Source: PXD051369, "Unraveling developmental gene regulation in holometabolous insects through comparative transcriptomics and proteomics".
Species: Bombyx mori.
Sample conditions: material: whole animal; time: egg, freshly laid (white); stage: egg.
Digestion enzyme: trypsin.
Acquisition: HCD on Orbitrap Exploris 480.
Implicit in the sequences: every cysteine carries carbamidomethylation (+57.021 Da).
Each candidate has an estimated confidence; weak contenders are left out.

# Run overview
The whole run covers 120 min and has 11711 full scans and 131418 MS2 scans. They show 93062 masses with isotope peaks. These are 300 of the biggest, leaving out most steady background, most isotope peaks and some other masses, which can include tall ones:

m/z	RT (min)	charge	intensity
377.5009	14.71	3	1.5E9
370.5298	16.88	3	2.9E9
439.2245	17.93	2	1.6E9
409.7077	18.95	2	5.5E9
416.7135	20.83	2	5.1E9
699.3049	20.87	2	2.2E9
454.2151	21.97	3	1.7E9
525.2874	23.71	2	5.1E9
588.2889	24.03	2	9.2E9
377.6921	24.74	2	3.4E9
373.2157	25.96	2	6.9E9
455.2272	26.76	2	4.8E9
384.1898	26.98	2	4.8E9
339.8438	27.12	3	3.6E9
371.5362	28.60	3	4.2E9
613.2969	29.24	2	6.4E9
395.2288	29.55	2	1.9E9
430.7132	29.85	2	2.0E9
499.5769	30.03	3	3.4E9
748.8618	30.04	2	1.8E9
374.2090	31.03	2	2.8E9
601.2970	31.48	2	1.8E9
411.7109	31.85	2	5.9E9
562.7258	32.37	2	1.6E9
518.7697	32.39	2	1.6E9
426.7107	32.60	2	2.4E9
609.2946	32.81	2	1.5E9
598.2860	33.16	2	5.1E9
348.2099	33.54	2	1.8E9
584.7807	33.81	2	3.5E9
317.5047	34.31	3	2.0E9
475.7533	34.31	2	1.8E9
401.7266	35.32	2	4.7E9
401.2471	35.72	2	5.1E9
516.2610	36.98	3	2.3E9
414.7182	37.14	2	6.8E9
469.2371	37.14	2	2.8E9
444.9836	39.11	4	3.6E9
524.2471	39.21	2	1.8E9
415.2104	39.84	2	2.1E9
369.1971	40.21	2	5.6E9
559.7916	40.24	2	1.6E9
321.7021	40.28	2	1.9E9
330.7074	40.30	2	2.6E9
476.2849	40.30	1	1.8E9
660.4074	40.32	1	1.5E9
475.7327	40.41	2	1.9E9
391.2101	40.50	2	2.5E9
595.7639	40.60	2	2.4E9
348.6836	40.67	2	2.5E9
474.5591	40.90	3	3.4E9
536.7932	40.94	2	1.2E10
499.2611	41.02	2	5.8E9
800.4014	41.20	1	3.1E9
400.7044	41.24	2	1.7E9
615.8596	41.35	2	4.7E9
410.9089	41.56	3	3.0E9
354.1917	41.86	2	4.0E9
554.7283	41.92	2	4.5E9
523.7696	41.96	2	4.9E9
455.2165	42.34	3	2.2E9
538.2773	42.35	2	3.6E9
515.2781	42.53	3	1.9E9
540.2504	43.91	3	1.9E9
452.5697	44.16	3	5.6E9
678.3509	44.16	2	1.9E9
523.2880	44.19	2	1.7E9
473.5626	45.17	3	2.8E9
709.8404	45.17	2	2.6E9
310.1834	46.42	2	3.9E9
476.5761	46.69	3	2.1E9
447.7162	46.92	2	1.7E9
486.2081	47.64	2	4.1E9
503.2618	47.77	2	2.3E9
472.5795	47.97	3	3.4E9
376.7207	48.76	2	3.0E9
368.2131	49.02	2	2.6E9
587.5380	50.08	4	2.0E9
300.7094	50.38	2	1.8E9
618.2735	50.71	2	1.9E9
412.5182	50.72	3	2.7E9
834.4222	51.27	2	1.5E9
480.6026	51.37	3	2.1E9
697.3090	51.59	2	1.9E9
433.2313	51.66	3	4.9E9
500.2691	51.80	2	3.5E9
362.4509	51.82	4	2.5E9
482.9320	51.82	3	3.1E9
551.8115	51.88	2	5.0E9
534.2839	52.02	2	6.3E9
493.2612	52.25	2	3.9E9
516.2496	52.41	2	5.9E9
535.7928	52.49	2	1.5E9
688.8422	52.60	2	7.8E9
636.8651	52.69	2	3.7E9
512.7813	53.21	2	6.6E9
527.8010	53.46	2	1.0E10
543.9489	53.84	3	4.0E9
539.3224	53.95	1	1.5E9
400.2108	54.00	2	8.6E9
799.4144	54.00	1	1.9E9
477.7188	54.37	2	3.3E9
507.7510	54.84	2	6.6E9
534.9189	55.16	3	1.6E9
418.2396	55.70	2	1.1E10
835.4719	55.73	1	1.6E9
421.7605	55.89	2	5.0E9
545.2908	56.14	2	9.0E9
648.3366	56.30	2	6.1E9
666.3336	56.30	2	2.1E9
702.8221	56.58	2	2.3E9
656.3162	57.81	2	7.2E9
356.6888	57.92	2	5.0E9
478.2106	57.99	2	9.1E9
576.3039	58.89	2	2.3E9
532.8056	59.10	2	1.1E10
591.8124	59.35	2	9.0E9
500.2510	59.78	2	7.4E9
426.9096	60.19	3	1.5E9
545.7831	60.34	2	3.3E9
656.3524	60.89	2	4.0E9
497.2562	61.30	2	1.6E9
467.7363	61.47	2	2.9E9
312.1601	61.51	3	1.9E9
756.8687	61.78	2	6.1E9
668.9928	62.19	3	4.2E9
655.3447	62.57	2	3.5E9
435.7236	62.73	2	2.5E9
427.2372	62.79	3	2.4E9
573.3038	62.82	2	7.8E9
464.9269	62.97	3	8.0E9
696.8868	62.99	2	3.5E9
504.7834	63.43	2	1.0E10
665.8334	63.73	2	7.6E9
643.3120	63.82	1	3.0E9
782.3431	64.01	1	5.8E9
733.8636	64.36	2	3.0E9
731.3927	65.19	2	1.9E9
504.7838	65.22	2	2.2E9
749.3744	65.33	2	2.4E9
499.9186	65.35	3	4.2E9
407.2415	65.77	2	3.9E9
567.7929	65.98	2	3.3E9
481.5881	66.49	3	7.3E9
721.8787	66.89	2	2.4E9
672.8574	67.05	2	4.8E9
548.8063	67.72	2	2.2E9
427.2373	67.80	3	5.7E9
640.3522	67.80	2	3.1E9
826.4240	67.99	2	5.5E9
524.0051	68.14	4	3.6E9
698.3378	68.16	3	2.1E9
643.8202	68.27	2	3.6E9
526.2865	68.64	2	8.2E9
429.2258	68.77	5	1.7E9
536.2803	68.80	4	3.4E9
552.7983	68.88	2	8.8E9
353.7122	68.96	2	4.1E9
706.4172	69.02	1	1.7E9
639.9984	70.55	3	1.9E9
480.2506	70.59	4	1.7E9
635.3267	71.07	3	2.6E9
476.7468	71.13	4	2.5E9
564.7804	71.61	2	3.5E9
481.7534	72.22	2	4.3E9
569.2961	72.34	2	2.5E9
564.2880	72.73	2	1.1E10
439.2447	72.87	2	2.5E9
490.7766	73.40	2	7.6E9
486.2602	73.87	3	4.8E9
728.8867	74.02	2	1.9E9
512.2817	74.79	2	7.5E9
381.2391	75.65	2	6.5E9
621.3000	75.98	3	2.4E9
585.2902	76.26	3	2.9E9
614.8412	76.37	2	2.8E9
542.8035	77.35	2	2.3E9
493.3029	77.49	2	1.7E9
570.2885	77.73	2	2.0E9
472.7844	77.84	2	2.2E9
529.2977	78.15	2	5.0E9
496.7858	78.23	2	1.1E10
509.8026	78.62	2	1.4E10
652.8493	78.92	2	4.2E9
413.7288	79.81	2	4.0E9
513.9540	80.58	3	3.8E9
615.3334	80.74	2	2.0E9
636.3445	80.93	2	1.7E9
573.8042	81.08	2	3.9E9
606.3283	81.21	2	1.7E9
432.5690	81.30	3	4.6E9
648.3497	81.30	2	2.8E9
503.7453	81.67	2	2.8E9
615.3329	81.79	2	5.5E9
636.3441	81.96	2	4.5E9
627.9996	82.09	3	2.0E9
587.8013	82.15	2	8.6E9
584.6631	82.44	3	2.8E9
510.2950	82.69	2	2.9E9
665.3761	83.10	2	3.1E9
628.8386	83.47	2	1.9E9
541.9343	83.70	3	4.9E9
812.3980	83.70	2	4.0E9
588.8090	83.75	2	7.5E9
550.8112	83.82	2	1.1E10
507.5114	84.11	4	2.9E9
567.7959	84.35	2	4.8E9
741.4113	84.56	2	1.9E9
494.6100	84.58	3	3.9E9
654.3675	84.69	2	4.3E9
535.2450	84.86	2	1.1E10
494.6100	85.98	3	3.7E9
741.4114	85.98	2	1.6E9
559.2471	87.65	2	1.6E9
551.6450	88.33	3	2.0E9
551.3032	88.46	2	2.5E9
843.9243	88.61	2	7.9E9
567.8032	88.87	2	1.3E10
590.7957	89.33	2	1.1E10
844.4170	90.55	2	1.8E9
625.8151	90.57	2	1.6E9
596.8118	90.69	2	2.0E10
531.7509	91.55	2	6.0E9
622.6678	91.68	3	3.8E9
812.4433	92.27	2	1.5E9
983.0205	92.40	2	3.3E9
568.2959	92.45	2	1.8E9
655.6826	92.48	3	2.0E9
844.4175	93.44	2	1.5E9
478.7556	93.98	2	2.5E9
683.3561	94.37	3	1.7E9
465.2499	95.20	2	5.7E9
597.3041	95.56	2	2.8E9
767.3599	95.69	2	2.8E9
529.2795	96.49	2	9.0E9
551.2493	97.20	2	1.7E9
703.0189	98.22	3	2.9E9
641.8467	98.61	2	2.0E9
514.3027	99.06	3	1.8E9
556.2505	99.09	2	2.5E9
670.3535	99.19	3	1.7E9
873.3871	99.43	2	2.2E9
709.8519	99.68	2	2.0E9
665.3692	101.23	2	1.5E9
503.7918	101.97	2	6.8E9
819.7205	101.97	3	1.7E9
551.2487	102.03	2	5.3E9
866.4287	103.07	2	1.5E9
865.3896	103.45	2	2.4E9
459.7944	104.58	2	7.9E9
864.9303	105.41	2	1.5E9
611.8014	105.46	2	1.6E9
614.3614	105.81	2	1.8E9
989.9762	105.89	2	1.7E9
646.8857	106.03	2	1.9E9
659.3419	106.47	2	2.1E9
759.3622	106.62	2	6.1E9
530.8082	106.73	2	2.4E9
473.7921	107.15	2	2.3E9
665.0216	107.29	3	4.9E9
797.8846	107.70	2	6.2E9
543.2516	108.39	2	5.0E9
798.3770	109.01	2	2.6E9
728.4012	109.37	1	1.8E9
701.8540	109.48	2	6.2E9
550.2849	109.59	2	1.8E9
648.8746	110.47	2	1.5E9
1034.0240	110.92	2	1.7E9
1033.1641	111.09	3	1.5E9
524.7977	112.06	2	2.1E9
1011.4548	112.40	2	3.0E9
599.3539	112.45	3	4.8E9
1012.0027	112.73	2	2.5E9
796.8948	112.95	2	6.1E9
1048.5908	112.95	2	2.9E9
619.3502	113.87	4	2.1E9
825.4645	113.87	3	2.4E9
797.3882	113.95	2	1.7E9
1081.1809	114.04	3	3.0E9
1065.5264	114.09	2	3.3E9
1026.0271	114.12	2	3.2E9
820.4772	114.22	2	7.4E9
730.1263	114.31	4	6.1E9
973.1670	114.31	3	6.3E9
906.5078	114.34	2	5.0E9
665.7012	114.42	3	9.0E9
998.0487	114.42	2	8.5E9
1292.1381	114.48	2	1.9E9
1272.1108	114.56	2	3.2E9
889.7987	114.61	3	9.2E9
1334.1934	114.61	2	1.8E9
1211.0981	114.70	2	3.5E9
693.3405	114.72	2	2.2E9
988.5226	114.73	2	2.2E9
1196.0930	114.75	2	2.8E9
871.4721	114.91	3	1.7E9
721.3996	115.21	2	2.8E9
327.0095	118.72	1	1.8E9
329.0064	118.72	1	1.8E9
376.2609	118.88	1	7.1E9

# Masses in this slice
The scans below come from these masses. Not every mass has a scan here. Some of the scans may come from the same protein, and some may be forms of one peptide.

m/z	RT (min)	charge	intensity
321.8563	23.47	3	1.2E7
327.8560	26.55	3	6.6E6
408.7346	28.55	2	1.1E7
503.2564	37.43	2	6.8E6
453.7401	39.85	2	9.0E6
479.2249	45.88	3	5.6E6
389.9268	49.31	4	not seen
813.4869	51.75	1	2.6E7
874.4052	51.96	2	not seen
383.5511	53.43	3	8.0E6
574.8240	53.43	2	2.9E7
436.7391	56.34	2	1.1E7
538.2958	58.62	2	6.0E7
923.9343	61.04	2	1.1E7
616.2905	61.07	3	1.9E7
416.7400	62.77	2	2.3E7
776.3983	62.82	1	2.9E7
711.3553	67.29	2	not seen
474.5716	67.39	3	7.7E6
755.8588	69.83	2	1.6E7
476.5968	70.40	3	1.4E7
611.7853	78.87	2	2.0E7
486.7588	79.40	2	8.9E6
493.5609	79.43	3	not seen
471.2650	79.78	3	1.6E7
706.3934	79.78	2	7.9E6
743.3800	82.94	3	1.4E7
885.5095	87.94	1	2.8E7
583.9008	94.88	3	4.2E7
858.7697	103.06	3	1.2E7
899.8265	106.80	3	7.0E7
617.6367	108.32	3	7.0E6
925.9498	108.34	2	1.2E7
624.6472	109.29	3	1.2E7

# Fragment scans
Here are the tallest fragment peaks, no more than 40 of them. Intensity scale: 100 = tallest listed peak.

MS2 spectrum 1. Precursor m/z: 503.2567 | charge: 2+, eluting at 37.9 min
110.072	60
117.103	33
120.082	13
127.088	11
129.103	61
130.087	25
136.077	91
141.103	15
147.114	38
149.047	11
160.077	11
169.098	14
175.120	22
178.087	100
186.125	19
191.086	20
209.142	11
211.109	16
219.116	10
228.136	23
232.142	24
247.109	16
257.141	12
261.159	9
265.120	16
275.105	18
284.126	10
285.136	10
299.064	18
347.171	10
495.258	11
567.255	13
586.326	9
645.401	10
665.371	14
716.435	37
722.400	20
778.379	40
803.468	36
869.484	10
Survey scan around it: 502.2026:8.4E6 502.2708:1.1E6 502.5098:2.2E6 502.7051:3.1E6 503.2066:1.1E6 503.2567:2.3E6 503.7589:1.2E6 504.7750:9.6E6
Possible sequences:
  VQPADSFNK (prob. 99%)
Fragment assignments: y1-H2O+ 129.103, y7+ 778.379, y1+ 147.114, y1-NH3+ 130.087, b2+ 228.136, b2-NH3+ 211.109, F immonium 120.082, y4+ 495.258, y2+ 261.159

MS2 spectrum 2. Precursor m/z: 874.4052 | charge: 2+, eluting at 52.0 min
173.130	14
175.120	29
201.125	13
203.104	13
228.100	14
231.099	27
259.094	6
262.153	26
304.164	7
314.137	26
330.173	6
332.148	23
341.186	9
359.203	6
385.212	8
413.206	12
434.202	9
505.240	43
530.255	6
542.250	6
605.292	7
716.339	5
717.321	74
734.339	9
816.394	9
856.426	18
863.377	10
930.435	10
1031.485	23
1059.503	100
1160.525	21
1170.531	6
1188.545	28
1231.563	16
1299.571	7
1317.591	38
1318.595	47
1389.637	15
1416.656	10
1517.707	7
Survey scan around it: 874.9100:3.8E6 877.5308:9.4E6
Possible sequences:
  TETVEEPVEETAEER (prob. 99%)
Fragment assignments: y9+ 1059.503, y11+ isotope 1318.595, y11+ 1317.591, y1+ 175.120, y10+ 1188.545, b2+ 231.099, b3-H2O+ 314.137, b3+ 332.148, int TV-CO 173.130, int TV 201.125, a2+ 203.104, b4-H2O+ 413.206, y12+ 1416.656, y7+ 863.377, y6+ 734.339, y5+ 605.292, y2+ 304.164, y13+ 1517.707, y11-H2O+ 1299.571, int EE 259.094, y9++ 530.255, y10-H2O+ 1170.531, b5-H2O+ 542.250

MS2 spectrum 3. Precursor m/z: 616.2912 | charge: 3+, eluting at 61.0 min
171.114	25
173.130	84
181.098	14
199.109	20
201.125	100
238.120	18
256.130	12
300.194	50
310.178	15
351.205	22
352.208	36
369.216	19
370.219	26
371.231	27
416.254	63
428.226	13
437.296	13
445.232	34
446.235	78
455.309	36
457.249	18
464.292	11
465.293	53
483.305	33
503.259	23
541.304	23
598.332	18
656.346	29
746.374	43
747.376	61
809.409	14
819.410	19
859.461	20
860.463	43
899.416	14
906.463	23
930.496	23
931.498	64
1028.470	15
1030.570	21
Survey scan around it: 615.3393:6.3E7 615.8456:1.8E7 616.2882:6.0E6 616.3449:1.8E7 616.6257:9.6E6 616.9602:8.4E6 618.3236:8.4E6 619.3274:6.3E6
Possible sequences:
  KPSEVQDDEYAQFYK (prob. 90%)
Fragment assignments: y5+ 656.346, b5+ 541.304, y6+ 819.410, y3+ 457.249, y2+ 310.178, b9+ 1028.470, b8+ 899.416

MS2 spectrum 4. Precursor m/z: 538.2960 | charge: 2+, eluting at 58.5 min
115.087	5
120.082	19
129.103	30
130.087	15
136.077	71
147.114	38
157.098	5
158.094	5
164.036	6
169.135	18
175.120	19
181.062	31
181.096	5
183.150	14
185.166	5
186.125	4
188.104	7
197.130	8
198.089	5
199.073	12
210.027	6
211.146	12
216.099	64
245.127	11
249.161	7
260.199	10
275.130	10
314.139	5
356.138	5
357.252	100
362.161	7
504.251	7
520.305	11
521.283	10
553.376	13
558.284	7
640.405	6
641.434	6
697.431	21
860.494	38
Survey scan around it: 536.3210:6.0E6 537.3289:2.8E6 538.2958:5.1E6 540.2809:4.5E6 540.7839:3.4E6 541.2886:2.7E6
Possible sequences:
  SQYGSPVPLK (prob. 99%)
Fragment assignments: y3+ 357.252, Y immonium 136.077, b2+ 216.099, y1+ 147.114, y8+ 860.494, y1-H2O+ 129.103, y7+ 697.431, int PV-CO 169.135, y1-NH3+ 130.087, int PL-CO 183.150, y5+ 553.376, int PL 211.146, b2-NH3+ 199.073, y2+ 260.199, int PV 197.130, a2+ 188.104, y6+ 640.405, b2-H2O+ 198.089

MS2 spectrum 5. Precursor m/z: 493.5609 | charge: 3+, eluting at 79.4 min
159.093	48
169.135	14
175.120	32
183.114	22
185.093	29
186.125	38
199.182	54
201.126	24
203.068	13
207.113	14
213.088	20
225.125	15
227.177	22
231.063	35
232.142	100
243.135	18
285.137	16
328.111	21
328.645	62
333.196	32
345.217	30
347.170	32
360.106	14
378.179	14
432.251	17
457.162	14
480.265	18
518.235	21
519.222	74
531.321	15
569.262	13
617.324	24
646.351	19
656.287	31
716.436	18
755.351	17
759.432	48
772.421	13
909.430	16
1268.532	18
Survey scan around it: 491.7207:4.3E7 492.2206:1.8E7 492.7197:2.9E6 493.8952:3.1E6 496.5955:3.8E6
Possible sequences:
  IPDDEYEHFWK (prob. 90%)
Fragment assignments: W immonium 159.093, y2+ 333.196, y4+ 617.324, y9+ 1268.532, y3+ 480.265, y6+ 909.430

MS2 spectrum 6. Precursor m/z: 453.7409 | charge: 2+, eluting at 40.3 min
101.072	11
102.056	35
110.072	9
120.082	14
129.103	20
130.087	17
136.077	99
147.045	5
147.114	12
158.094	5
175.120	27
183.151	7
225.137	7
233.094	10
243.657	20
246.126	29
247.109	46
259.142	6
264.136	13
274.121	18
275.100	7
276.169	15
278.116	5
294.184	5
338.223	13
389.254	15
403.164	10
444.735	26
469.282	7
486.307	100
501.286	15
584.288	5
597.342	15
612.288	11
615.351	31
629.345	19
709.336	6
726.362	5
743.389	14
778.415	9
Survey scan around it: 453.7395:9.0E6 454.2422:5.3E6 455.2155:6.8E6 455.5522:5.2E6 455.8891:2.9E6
Possible sequences:
  QYEPLTR (prob. 99%)
Fragment assignments: y4+ 486.307, Y immonium 136.077, E immonium 102.056, y5+ 615.351, y1+ 175.120, p-H2O++ 444.735, y4++ 243.657, b2-H2O+ 274.121, y2+ 276.169, y3+ 389.254, y5-H2O+ 597.342, a2+ 264.136, a1+ 101.072, b3-H2O+ 403.164, y6+ 778.415, y4-NH3+ 469.282, y2-NH3+ 259.142, y1-NH3+ 158.094

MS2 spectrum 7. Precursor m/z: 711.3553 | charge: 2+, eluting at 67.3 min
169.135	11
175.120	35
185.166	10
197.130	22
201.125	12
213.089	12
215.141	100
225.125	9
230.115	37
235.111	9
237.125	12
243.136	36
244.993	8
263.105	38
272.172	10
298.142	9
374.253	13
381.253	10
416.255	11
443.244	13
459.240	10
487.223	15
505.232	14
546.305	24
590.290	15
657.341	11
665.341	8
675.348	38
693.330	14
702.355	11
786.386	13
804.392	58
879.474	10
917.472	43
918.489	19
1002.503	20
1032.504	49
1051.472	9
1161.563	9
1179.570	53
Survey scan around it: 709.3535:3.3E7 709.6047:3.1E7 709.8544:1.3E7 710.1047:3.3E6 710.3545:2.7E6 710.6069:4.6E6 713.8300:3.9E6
Possible sequences:
  EIFDLEEGDRAK (prob. 99%)
Fragment assignments: a2+ 215.141, y7+ 804.392, y10+ 1179.570, y9+ 1032.504, y8+ 917.472, y6+ 675.348, int FD 263.105, b2+ 243.136, y5+ 546.305, b4-H2O+ 487.223, y10++ 590.290, b4+ 505.232, y7-H2O+ 786.386, y3+ 374.253, y2-NH3+ 201.125, p-H2O++ 702.355, y6-H2O+ 657.341, y8++ 459.240, b2-H2O+ 225.125, y10-H2O+ 1161.563, int FD-CO 235.111

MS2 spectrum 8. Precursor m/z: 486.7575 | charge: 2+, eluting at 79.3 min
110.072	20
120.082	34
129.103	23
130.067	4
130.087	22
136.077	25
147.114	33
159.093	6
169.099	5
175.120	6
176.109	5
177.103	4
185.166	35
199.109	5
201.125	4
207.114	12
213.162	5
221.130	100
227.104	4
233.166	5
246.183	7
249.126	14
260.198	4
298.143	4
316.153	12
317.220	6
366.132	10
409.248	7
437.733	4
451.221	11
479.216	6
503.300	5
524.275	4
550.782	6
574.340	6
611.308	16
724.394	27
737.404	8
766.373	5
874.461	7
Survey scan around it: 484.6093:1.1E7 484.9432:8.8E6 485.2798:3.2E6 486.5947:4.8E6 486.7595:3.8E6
Possible sequences:
  TFLSDYVK (prob. 99%)
Fragment assignments: a2+ 221.130, F immonium 120.082, y1+ 147.114, y6+ 724.394, Y immonium 136.077, y1-H2O+ 129.103, y1-NH3+ 130.087, y5+ 611.308, b2+ 249.126, int LSD 316.153, int SDY 366.132, y2+ 246.183, y3+ 409.248, int LSDY 479.216, y4+ 524.275, int LSD-H2O 298.143, int LS 201.125
Apparently also in the isolation window: VIGSPEHYAWGIK, 3+, precursor 486.26. Ions: b2+ 213.162, y2+ 260.198, y3+ 317.220, y4+ 503.300, y5+ 574.340, y6+ 737.404, y7+ 874.461

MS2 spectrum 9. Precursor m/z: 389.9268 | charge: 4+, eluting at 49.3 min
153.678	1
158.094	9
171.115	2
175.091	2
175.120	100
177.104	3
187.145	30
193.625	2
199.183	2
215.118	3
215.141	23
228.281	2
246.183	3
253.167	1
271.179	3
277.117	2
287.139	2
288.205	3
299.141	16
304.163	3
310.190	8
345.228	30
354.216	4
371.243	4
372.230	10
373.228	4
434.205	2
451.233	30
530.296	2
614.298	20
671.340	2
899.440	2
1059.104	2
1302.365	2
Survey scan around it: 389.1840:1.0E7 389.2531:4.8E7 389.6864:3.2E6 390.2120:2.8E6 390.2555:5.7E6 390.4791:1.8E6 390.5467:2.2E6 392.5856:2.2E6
Possible sequences: unidentified

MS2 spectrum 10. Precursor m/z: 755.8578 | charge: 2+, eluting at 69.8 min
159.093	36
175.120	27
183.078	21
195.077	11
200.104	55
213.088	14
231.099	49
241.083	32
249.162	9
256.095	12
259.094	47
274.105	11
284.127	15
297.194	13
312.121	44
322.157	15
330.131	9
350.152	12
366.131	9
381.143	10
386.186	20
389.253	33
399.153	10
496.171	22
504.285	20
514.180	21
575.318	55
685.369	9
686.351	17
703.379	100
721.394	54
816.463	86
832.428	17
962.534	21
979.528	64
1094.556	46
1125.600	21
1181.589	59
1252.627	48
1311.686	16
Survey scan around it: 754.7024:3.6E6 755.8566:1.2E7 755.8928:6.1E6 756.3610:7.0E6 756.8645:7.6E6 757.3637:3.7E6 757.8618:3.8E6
Possible sequences:
  EEASDYLQADTIR (prob. 99%)
Fragment assignments: y6+ 703.379, y7+ 816.463, y8+ 979.528, y10+ 1181.589, y5+ 575.318, a2+ 231.099, y11+ 1252.627, b2+ 259.094, y9+ 1094.556, b3-H2O+ 312.121, y3+ 389.253, b2-H2O+ 241.083, y1+ 175.120, b5-H2O+ 514.180, y4+ 504.285, y6-NH3+ 686.351, int ASD-H2O 256.095, int ASD 274.105, b4-H2O+ 399.153, y6-H2O+ 685.369, b3+ 330.131, int SDY 366.131
Apparently also in the isolation window: AQWYLQPAKYDK, 2+, precursor 755.89. Ions: b2+ 200.104, b3+ 386.186, y6+ 721.394, y8+ 962.534, y9+ 1125.600, y10+ 1311.686

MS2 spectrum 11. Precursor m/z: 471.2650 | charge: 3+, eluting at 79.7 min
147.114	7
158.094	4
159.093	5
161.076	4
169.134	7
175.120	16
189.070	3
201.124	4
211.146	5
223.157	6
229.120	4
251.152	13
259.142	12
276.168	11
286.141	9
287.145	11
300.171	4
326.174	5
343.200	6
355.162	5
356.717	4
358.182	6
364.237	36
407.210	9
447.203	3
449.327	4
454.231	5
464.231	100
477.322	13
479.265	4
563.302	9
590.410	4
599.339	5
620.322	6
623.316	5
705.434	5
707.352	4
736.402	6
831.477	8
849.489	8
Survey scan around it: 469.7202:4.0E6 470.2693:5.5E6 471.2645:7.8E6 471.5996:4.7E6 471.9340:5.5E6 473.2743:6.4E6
Possible sequences:
  LLHIIDSGVGMTR (prob. 98%)
Fragment assignments: y4+ 464.231, b3+ 364.237, y1+ 175.120, int LH 251.152, b4+ 477.322, y2-NH3+ 259.142, y2+ 276.168, y3+ 407.210, y5+ 563.302, b8+ 849.489, b8-H2O+ 831.477, int LH-CO 223.157, y6+ 620.322, b6+ 705.434, int HIID 479.265, b5+ 590.410, y1-NH3+ 158.094, int ID-CO 201.124, y7+ 707.352, int ID 229.120, int GM-CO 161.076, a4+ 449.327, y4-NH3+ 447.203, int GM 189.070

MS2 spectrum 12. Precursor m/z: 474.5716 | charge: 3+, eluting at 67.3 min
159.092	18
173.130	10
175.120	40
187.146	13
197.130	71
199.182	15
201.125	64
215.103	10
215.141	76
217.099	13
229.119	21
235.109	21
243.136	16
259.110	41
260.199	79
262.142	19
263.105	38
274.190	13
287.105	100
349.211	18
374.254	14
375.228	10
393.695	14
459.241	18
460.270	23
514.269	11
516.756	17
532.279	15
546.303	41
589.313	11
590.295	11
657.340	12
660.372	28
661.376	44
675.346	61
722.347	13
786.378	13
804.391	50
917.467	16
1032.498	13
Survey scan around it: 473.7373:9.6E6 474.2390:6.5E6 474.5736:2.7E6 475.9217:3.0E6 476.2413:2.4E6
Same neutral mass as scan 7, at another charge and at about the same time. Shared peaks include scan 7's y3+, y5+, y6+, y7+, y8+, y8++, y9+ and y10++.
Possible sequences:
  EIFDLEEGDRAK (prob. 99%)
Fragment assignments: a2+ 215.141, y2-NH3+ 201.125, y6+ 675.346, y7+ 804.391, y5+ 546.303, y8++ 459.241, y9++ 516.756, b2+ 243.136, y8+ 917.467, y7-H2O++ 393.695, y3+ 374.254, y7-H2O+ 786.378, y9+ 1032.498, y6-H2O+ 657.340, y10++ 590.295

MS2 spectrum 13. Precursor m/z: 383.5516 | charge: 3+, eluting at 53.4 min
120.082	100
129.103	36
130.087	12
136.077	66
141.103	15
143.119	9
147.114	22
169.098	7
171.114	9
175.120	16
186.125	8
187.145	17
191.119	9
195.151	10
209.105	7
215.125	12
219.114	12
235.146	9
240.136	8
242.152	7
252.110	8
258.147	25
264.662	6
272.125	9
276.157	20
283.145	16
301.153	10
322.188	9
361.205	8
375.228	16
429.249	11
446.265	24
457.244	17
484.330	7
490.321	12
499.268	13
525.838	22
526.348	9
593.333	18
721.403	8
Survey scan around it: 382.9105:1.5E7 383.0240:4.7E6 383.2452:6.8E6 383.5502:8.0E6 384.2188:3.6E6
Possible sequences:
  GKDGVVFAVEK (prob. 99%)
Fragment assignments: F immonium 120.082, y1-H2O+ 129.103, y2-H2O+ 258.147, y4+ 446.265, y1+ 147.114, y2+ 276.157, y5+ 593.333, b5+ 457.244, b3-H2O+ 283.145, y3+ 375.228, y4-NH3++ 215.125, int FA 219.114, y1-NH3+ 130.087, a5+ 429.249, b3+ 301.153, int FA-CO 191.119, int AV-CO 143.119, int AV 171.114, int DGV 272.125, b2+ 186.125, b2-NH3+ 169.098

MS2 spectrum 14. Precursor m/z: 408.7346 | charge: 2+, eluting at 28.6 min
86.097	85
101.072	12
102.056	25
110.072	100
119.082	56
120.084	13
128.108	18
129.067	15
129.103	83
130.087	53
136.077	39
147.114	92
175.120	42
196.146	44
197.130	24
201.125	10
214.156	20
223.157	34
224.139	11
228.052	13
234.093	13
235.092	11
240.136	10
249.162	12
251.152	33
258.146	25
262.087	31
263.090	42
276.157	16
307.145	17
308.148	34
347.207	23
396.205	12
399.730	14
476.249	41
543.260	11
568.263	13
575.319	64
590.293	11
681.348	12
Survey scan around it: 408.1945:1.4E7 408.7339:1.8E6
Possible sequences:
  QIVETAR (prob. 95%)
Fragment assignments: L/I immonium 86.097, y5+ 575.319, y1+ 175.120, y4+ 476.249, E immonium 102.056, y3+ 347.207, a2+ 214.156, p-H2O++ 399.730, a1+ 101.072, b2-H2O+ 224.139

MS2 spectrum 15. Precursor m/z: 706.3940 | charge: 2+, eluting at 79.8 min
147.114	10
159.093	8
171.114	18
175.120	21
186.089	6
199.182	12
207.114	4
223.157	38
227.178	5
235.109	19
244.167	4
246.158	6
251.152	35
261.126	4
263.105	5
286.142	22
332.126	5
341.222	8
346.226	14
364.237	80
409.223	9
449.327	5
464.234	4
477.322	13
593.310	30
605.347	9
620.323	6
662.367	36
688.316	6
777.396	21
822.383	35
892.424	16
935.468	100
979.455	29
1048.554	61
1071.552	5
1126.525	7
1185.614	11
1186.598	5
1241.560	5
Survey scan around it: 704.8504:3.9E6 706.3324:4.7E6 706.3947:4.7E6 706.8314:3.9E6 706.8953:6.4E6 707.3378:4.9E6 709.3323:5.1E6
Same neutral mass as scan 11, at another charge and at about the same time. The peaks in common include scan 11's b3+, b4+, y1+, y4+ and y6+.
Possible sequences:
  LLHIIDSGVGMTR (prob. 99%)
Fragment assignments: y9+ 935.468, b3+ 364.237, y10+ 1048.554, int LH-CO 223.157, int LH 251.152, y8+ 822.383, y11++ 593.310, y1+ 175.120, b3-H2O+ 346.226, b4+ 477.322, a2+ 199.182, y11+ 1185.614, y6+ 620.323, b2+ 227.178, a4+ 449.327, y4+ 464.234

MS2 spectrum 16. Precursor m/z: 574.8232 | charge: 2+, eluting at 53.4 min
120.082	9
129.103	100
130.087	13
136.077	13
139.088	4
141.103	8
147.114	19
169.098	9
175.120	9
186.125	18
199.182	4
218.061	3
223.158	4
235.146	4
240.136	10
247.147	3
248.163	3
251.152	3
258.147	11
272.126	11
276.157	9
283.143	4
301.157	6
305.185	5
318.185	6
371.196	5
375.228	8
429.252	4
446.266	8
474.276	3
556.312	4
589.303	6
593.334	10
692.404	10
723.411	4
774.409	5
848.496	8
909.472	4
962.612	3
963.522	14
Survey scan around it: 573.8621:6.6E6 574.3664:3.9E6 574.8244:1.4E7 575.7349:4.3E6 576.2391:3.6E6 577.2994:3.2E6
Same neutral mass as scan 13, in a different charge state and at about the same time. Shared peaks include scan 13's b2+, b3+, y1+, y2+, y3+, y4+ and y5+.
Possible sequences:
  GKDGVVFAVEK (prob. 99%)
Fragment assignments: y1-H2O+ 129.103, y1+ 147.114, b2+ 186.125, y9+ 963.522, y1-NH3+ 130.087, int DGV 272.126, y2-H2O+ 258.147, y5+ 593.334, y6+ 692.404, y2+ 276.157, b2-NH3+ 169.098, F immonium 120.082, y4+ 446.266, y8+ 848.496, y3+ 375.228, b3+ 301.157, int VFA 318.185, int DGVV 371.196, b3-H2O+ 283.143, b6+ 556.312, int VF 247.147

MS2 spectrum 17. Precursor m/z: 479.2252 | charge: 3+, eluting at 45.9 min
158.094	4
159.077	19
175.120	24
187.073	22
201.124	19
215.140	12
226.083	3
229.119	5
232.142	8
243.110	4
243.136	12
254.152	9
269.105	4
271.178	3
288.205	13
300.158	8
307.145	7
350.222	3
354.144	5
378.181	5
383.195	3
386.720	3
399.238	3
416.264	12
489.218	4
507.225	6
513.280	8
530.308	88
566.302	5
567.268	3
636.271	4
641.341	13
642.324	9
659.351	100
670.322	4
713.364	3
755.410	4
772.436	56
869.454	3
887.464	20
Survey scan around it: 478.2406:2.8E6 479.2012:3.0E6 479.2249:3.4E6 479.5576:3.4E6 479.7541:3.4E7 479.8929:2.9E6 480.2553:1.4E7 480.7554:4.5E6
Possible sequences:
  LVHTDFSEEACK (prob. 90%)
Fragment assignments: y2+ 307.145, y4+ 507.225, y3+ 378.181, b5+ 566.302, y4-H2O+ 489.218, y5+ 636.271, b3+ 350.222, b6+ 713.364
Apparently also in the isolation window: ADLENQLR, 2+, precursor 479.75. Ions: y1+ 175.120, b2+ 187.073, y2+ 288.205, b3+ 300.158, y3+ 416.264, y4+ 530.308, y5+ 659.351, y6+ 772.436, y7+ 887.464

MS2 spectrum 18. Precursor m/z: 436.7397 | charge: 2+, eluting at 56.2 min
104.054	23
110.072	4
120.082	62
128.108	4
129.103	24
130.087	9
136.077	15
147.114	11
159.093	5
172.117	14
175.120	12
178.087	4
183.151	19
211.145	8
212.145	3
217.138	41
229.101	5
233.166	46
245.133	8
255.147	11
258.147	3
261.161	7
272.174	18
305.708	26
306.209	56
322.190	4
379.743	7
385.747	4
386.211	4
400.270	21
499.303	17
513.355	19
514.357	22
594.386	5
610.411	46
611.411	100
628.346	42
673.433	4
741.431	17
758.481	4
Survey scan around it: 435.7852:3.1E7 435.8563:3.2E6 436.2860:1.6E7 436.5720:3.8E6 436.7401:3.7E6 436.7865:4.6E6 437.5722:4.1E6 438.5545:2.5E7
Possible sequences:
  MLEINPR (prob. 99%)
Fragment assignments: y5+ 628.346, a2+ 217.138, M immonium 104.054, y2+ 272.174, y6+ 741.431, y4+ 499.303, y1+ 175.120, y2-NH3+ 255.147, b2+ 245.133

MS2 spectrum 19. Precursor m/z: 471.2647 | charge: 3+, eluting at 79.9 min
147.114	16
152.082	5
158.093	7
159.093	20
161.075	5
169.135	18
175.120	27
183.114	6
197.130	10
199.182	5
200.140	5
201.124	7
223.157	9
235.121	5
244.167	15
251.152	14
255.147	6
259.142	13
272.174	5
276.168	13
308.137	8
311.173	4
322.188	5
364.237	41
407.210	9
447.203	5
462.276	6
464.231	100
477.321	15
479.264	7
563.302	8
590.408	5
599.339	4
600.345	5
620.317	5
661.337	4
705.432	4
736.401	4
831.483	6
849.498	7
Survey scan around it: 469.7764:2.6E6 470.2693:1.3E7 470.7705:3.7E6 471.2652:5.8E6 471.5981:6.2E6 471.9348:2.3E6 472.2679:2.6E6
Same precursor as scan 11 and at about the same time. Recurring here: scan 11's b6+, b8+, y1+, y2+, y3+, y4+, y5+ and y6+.
Possible sequences:
  LLHIIDSGVGMTR (prob. 99%)
Fragment assignments: y4+ 464.231, b3+ 364.237, y1+ 175.120, b4+ 477.321, int LH 251.152, y2-NH3+ 259.142, y2+ 276.168, y3+ 407.210, int LH-CO 223.157, y5+ 563.302, y1-NH3+ 158.093, b8+ 849.498, int HIID 479.264, b8-H2O+ 831.483, a2+ 199.182, y4-NH3+ 447.203, y6+ 620.317, b5+ 590.408, b6+ 705.432

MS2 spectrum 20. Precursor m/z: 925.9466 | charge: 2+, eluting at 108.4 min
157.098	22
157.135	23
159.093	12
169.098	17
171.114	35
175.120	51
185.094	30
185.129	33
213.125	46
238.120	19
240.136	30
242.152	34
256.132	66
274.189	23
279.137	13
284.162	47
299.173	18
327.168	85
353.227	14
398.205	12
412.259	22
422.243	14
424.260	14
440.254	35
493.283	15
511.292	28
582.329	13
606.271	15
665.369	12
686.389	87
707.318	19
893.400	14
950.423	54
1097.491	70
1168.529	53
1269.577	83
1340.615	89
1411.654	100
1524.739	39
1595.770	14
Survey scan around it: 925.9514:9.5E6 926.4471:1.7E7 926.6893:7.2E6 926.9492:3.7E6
Possible sequences:
  SPAALAATAFGWTGNMER (prob. 90%)
Fragment assignments: y13+ 1411.654, y12+ 1340.615, b4+ 327.168, y11+ 1269.577, y9+ 1097.491, b3+ 256.132, y8+ 950.423, y10+ 1168.529, y1+ 175.120, y14+ 1524.739, b5+ 440.254, int AL 185.129, int PAA 240.136, b2+ 185.094, b6+ 511.292, int AL-CO 157.135, a5+ 412.259, a2+ 157.098, b3-H2O+ 238.120, y6+ 707.318, a4+ 299.173, int PA 169.098, b6-H2O+ 493.283, y5+ 606.271, y15+ 1595.770, b5-H2O+ 422.243, y7+ 893.400, int PAALA 424.260, b7+ 582.329, W immonium 159.093, b8-H2O+ 665.369

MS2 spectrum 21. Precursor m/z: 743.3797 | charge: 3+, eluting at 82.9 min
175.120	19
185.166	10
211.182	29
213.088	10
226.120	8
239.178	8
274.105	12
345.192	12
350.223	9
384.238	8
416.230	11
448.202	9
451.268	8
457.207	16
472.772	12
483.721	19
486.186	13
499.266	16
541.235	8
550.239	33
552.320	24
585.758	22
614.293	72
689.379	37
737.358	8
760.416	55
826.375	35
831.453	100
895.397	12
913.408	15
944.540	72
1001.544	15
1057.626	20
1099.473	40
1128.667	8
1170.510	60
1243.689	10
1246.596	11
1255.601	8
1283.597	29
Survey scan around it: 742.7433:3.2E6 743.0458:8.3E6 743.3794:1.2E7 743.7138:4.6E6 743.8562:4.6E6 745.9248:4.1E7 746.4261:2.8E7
Possible sequences:
  RVQDDPDSADALLAAHTLYR isolated at M+1 (prob. 99%)
Fragment assignments: y7+ 831.453, y8+ 944.540, b5+ 614.293, b11+ 1170.510, y6+ 760.416, b10+ 1099.473, y5+ 689.379, b7+ 826.375, b10++ 550.239, b12+ 1283.597, y4+ 552.320, b11++ 585.758, y9+ 1057.626, b9-H2O++ 483.721, y1+ 175.120, b8++ 457.207, b4+ 499.266, b8+ 913.408, int PDSAD 486.186, y5++ 345.192, int DSA 274.105, y8++ 472.772, b8-H2O+ 895.397, y7++ 416.230, int DP 213.088, y11+ 1243.689, b8-H2O++ 448.202, b10-H2O++ 541.235, y10+ 1128.667, y3+ 451.268, b3+ 384.238, a12+ 1255.601

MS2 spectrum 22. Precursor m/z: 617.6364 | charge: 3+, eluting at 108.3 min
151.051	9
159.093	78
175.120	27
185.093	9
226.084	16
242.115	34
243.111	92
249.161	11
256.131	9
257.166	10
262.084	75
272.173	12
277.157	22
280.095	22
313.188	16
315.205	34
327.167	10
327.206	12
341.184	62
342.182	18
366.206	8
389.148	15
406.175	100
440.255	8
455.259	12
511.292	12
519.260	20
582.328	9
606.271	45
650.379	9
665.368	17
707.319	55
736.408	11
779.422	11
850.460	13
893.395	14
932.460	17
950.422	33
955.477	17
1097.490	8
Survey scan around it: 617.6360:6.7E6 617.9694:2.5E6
The same neutral mass as scan 20, in a different charge state and at about the same time. Shared peaks include that scan's b6+, b7+, y1+, y5+, y6+, y7+, y8+ and y9+.
Possible sequences:
  SPAALAATAFGWTGNMER (prob. 99%)
Fragment assignments: W immonium 159.093, y6+ 707.319, y5+ 606.271, y8+ 950.422, y1+ 175.120, b8-H2O+ 665.368, y7+ 893.395, b6+ 511.292, int AALA 327.206, b9-H2O+ 736.408, b4+ 327.167, b2+ 185.093, b3+ 256.131, b7+ 582.328, y9+ 1097.490, b5+ 440.255

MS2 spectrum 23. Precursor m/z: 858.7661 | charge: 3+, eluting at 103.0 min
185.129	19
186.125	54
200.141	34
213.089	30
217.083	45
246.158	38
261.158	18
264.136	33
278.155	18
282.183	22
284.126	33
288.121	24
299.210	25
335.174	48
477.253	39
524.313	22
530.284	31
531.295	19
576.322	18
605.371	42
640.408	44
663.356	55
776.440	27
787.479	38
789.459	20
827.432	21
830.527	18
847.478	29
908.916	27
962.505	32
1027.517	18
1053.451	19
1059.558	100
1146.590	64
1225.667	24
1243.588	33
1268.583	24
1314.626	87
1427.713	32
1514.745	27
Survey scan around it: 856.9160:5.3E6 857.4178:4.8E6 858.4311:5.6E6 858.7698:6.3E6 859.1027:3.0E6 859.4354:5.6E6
Possible sequences:
  TDAEAVLREEEAISPDALSVAQMK isolated at M+1 (prob. 99%)
Fragment assignments: y10+ 1059.558, b12+ 1314.626, y11+ 1146.590, y6+ 663.356, b2+ 217.083, y4+ 477.253, int PDA 284.126, b11+ 1243.588, b13+ 1427.713, y9+ 962.505, y10++ 530.284, int PD 213.089, y8+ 847.478, y7+ 776.440, b14+ 1514.745, b3+ 288.121, int AI 185.129, y2+ 278.155, y5+ 576.322

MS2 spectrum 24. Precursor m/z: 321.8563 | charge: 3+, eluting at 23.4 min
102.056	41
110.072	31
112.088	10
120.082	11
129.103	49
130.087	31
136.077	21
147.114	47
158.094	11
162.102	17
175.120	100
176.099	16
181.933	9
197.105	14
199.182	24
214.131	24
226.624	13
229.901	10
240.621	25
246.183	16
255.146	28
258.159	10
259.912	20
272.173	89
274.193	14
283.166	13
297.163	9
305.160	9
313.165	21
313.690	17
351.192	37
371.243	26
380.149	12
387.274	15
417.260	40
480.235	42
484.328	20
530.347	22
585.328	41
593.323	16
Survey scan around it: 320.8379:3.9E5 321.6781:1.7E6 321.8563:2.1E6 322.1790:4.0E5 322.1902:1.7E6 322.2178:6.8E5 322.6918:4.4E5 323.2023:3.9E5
Possible sequences:
  GRHELVPR (prob. 99%)
Fragment assignments: y1+ 175.120, y2+ 272.173, b4+ 480.235, E immonium 102.056, b3+ 351.192, H immonium 110.072, y2-NH3+ 255.146, y3+ 371.243, b4++ 240.621, b2+ 214.131, y4+ 484.328, b3++ 176.099, b5+ 593.323, b2-NH3+ 197.105, y1-NH3+ 158.094, R-NH3 immonium 112.088, b5++ 297.163

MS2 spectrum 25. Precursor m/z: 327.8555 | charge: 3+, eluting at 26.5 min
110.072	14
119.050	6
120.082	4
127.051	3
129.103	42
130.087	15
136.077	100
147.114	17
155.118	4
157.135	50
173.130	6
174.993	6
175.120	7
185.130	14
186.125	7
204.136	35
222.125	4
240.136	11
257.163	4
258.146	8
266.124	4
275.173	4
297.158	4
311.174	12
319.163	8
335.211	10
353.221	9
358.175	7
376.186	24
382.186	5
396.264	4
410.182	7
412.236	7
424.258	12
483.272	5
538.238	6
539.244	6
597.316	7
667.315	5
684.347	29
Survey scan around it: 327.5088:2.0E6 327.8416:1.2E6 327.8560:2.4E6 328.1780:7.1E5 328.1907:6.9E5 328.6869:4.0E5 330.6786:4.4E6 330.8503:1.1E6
Possible sequences:
  LALSNAHQK (prob. 99%)
Fragment assignments: a2+ 157.135, y1-H2O+ 129.103, y6+ 684.347, y1+ 147.114, y1-NH3+ 130.087, b2+ 185.130, H immonium 110.072, y2-NH3+ 258.146, y5+ 597.316, y3+ 412.236, int SNAH 410.182, y4+ 483.272, y6-NH3+ 667.315, y2-H2O+ 257.163, y2+ 275.173

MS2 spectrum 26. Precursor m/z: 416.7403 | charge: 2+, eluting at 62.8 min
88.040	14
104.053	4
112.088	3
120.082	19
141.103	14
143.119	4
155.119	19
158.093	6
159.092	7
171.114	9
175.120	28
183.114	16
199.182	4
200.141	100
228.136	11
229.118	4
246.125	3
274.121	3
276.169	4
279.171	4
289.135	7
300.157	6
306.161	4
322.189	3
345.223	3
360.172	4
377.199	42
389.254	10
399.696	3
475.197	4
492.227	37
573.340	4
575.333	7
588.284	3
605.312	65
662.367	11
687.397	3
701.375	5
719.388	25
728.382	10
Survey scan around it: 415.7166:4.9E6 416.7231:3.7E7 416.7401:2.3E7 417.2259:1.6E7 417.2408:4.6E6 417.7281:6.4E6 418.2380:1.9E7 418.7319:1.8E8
Possible sequences:
  LGSWITR (prob. 99%)
Fragment assignments: y1+ 175.120, y6+ 719.388, y5+ 662.367, y3+ 389.254, b2+ 171.114, W immonium 159.092, y4+ 575.333, y1-NH3+ 158.093, y6-H2O+ 701.375, y2+ 276.169, a2+ 143.119, R-NH3 immonium 112.088

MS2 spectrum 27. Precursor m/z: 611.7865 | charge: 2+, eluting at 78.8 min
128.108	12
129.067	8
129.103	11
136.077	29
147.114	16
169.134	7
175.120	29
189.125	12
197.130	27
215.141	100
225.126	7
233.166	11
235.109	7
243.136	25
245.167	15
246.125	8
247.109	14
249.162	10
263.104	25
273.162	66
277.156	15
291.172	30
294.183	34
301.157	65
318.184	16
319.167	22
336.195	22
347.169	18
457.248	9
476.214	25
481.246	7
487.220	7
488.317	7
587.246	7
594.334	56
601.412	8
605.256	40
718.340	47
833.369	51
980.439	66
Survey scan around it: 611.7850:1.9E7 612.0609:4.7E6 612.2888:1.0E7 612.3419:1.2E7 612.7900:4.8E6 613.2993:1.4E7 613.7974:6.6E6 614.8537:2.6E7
Compared with scan 12, the neutral mass is about 199.13 Da lighter. Shared peaks include scan 12's b2+. Shifted by that mass: scan 12's y3+ to 175.120 (y1+ here), y5+ to 347.169 (y3+ here), y6+ to 476.214 (y4+ here), y7+ to 605.256 (y5+ here), y8+ to 718.340 (y6+ here).
Possible sequences:
  EIFDLEEGDR (prob. 99%)
Fragment assignments: a2+ 215.141, y8+ 980.439, y7+ 833.369, y6+ 718.340, y5+ 605.256, y1+ 175.120, b2+ 243.136, int FD 263.104, y4+ 476.214, y3+ 347.169, int FD-CO 235.109, b4-H2O+ 487.220, y5-H2O+ 587.246, b2-H2O+ 225.126

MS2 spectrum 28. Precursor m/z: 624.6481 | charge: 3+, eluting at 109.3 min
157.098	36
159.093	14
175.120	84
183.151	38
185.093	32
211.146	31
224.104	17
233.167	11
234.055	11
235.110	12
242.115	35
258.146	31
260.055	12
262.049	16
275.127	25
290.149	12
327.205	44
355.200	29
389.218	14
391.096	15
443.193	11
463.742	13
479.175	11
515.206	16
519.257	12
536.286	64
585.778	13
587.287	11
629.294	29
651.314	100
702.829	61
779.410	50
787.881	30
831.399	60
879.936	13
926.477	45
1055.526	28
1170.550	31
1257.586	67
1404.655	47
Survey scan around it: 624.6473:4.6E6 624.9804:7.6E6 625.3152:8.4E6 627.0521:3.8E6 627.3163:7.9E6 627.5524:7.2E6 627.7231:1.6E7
Possible sequences:
  LPSGIFSDEFKDFVDR (prob. 99%)
Fragment assignments: y5+ 651.314, y1+ 175.120, y10+ 1257.586, y4+ 536.286, y11++ 702.829, y14++ 831.399, y6+ 779.410, y11+ 1404.655, y7+ 926.477, a4+ 327.205, a2+ 183.151, int PS-CO 157.098, int PSG 242.115, int PS 185.093, int SGI 258.146, b2+ 211.146, y9+ 1170.550, y13++ 787.881, b4+ 355.200, y10++ 629.294, y8+ 1055.526, int PSG-H2O 224.104, y3+ 389.218, y7++ 463.742, y9++ 585.778, y2+ 290.149, y4-NH3+ 519.257, int FS 235.110

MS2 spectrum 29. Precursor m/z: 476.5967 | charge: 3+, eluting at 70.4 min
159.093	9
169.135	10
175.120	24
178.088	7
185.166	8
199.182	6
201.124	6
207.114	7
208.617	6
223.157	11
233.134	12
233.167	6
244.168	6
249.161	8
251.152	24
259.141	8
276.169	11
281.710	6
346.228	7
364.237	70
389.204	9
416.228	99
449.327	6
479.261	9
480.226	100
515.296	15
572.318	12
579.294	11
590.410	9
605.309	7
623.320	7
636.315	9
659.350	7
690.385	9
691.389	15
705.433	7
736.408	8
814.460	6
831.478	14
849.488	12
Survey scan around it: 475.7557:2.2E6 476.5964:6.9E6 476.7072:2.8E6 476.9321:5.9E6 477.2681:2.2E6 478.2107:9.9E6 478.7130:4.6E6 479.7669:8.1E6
Compared with scan 15, this peptide measures about 15.99 Da heavier. The peaks in common include that scan's b3+ and y1+. Moved by the same mass: that scan's y4+ to 480.226, y6+ to 636.315.
Possible sequences:
  LLHIIDSGVGM(ox)TR (prob. 99%)
Fragment assignments: y4+ 480.226, y4-CH4SO+ 416.228, b3+ 364.237, y1+ 175.120, int LH 251.152, y5-CH4SO+ 515.296, b8-H2O+ 831.478, b8+ 849.488, y6-CH4SO+ 572.318, y2+ 276.169, y5+ 579.294, int LH-CO 223.157, y6+ 636.315, b5+ 590.410, int HIID 479.261, y2-NH3+ 259.141, b6+ 705.433, b3-H2O+ 346.228, y7-CH4SO+ 659.350, a2+ 199.182

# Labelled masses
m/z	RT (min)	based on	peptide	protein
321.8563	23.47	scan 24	GRHELVPR	Proteasome subunit alpha type (Q1HQ44)
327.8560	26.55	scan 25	LALSNAHQK	Endoplasmin-like protein (H9U396)
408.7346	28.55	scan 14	QIVETAR	Proteasome subunit alpha type (Q1HQ44)
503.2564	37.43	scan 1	VQPADSFNK	Endoplasmin-like protein (H9U396)
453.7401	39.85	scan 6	QYEPLTR	Endoplasmin-like protein (H9U396)
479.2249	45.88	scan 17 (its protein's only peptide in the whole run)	LVHTDFSEEACK	Bombyrin (Q95P97) (rests on one peptide)
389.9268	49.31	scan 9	not assigned	-
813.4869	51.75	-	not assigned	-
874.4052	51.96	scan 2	TETVEEPVEETAEER	Endoplasmin-like protein (H9U396)
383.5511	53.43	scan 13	GKDGVVFAVEK	Proteasome subunit alpha type (Q1HQ44)
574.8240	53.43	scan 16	GKDGVVFAVEK	Proteasome subunit alpha type (Q1HQ44)
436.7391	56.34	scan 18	MLEINPR	Endoplasmin-like protein (H9U396)
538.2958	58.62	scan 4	SQYGSPVPLK	Proteasome subunit alpha type (Q1HQ44)
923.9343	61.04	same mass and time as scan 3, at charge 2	KPSEVQDDEYAQFYK	Endoplasmin-like protein (H9U396)
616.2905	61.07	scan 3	KPSEVQDDEYAQFYK	Endoplasmin-like protein (H9U396)
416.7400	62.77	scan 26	LGSWITR	Endoplasmin-like protein (H9U396)
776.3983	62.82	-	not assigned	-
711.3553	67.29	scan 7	EIFDLEEGDRAK	Endoplasmin-like protein (H9U396)
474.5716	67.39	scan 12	EIFDLEEGDRAK	Endoplasmin-like protein (H9U396)
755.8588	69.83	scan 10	EEASDYLQADTIR	Endoplasmin-like protein (H9U396)
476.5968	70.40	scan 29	LLHIIDSGVGM(ox)TR	Endoplasmin-like protein (H9U396)
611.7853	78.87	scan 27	EIFDLEEGDR	Endoplasmin-like protein (H9U396)
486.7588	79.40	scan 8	TFLSDYVK	Endoplasmin-like protein (H9U396)
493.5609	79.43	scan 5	IPDDEYEHFWK	Endoplasmin-like protein (H9U396)
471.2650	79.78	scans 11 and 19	LLHIIDSGVGMTR	Endoplasmin-like protein (H9U396)
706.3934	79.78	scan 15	LLHIIDSGVGMTR	Endoplasmin-like protein (H9U396)
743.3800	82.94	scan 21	RVQDDPDSADALLAAHTLYR isolated at M+1	Endoplasmin-like protein (H9U396)
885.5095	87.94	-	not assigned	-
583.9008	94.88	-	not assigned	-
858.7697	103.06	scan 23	TDAEAVLREEEAISPDALSVAQMK isolated at M+1	Endoplasmin-like protein (H9U396)
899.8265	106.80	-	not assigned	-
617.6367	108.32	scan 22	SPAALAATAFGWTGNMER	Endoplasmin-like protein (H9U396)
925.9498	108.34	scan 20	SPAALAATAFGWTGNMER	Endoplasmin-like protein (H9U396)
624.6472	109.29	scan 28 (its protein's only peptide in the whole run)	LPSGIFSDEFKDFVDR	MEK (rests on one peptide)

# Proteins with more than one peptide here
- Scans 1, 2, 3, 5, 6, 7, 8, 10, 11, 12, 15, 18, 19, 20, 21, 22, 23, 25, 26, 27 and 29: 16 peptides of Endoplasmin-like protein (101743498, H9U396). These scans cover residues 51-74, 151-163, 261-273, 294-308, 352-366, 398-406, 480-490, 525-532, 597-608, 617-623, 629-635, 645-671, 686-692 and 702-721 of its 810 residues.
- Scans 4, 13, 14, 16 and 24: 4 peptides of Proteasome subunit alpha type (732922, Q1HQ44). These scans cover residues 42-52, 87-93, 101-110 and 223-230 of its 255 residues.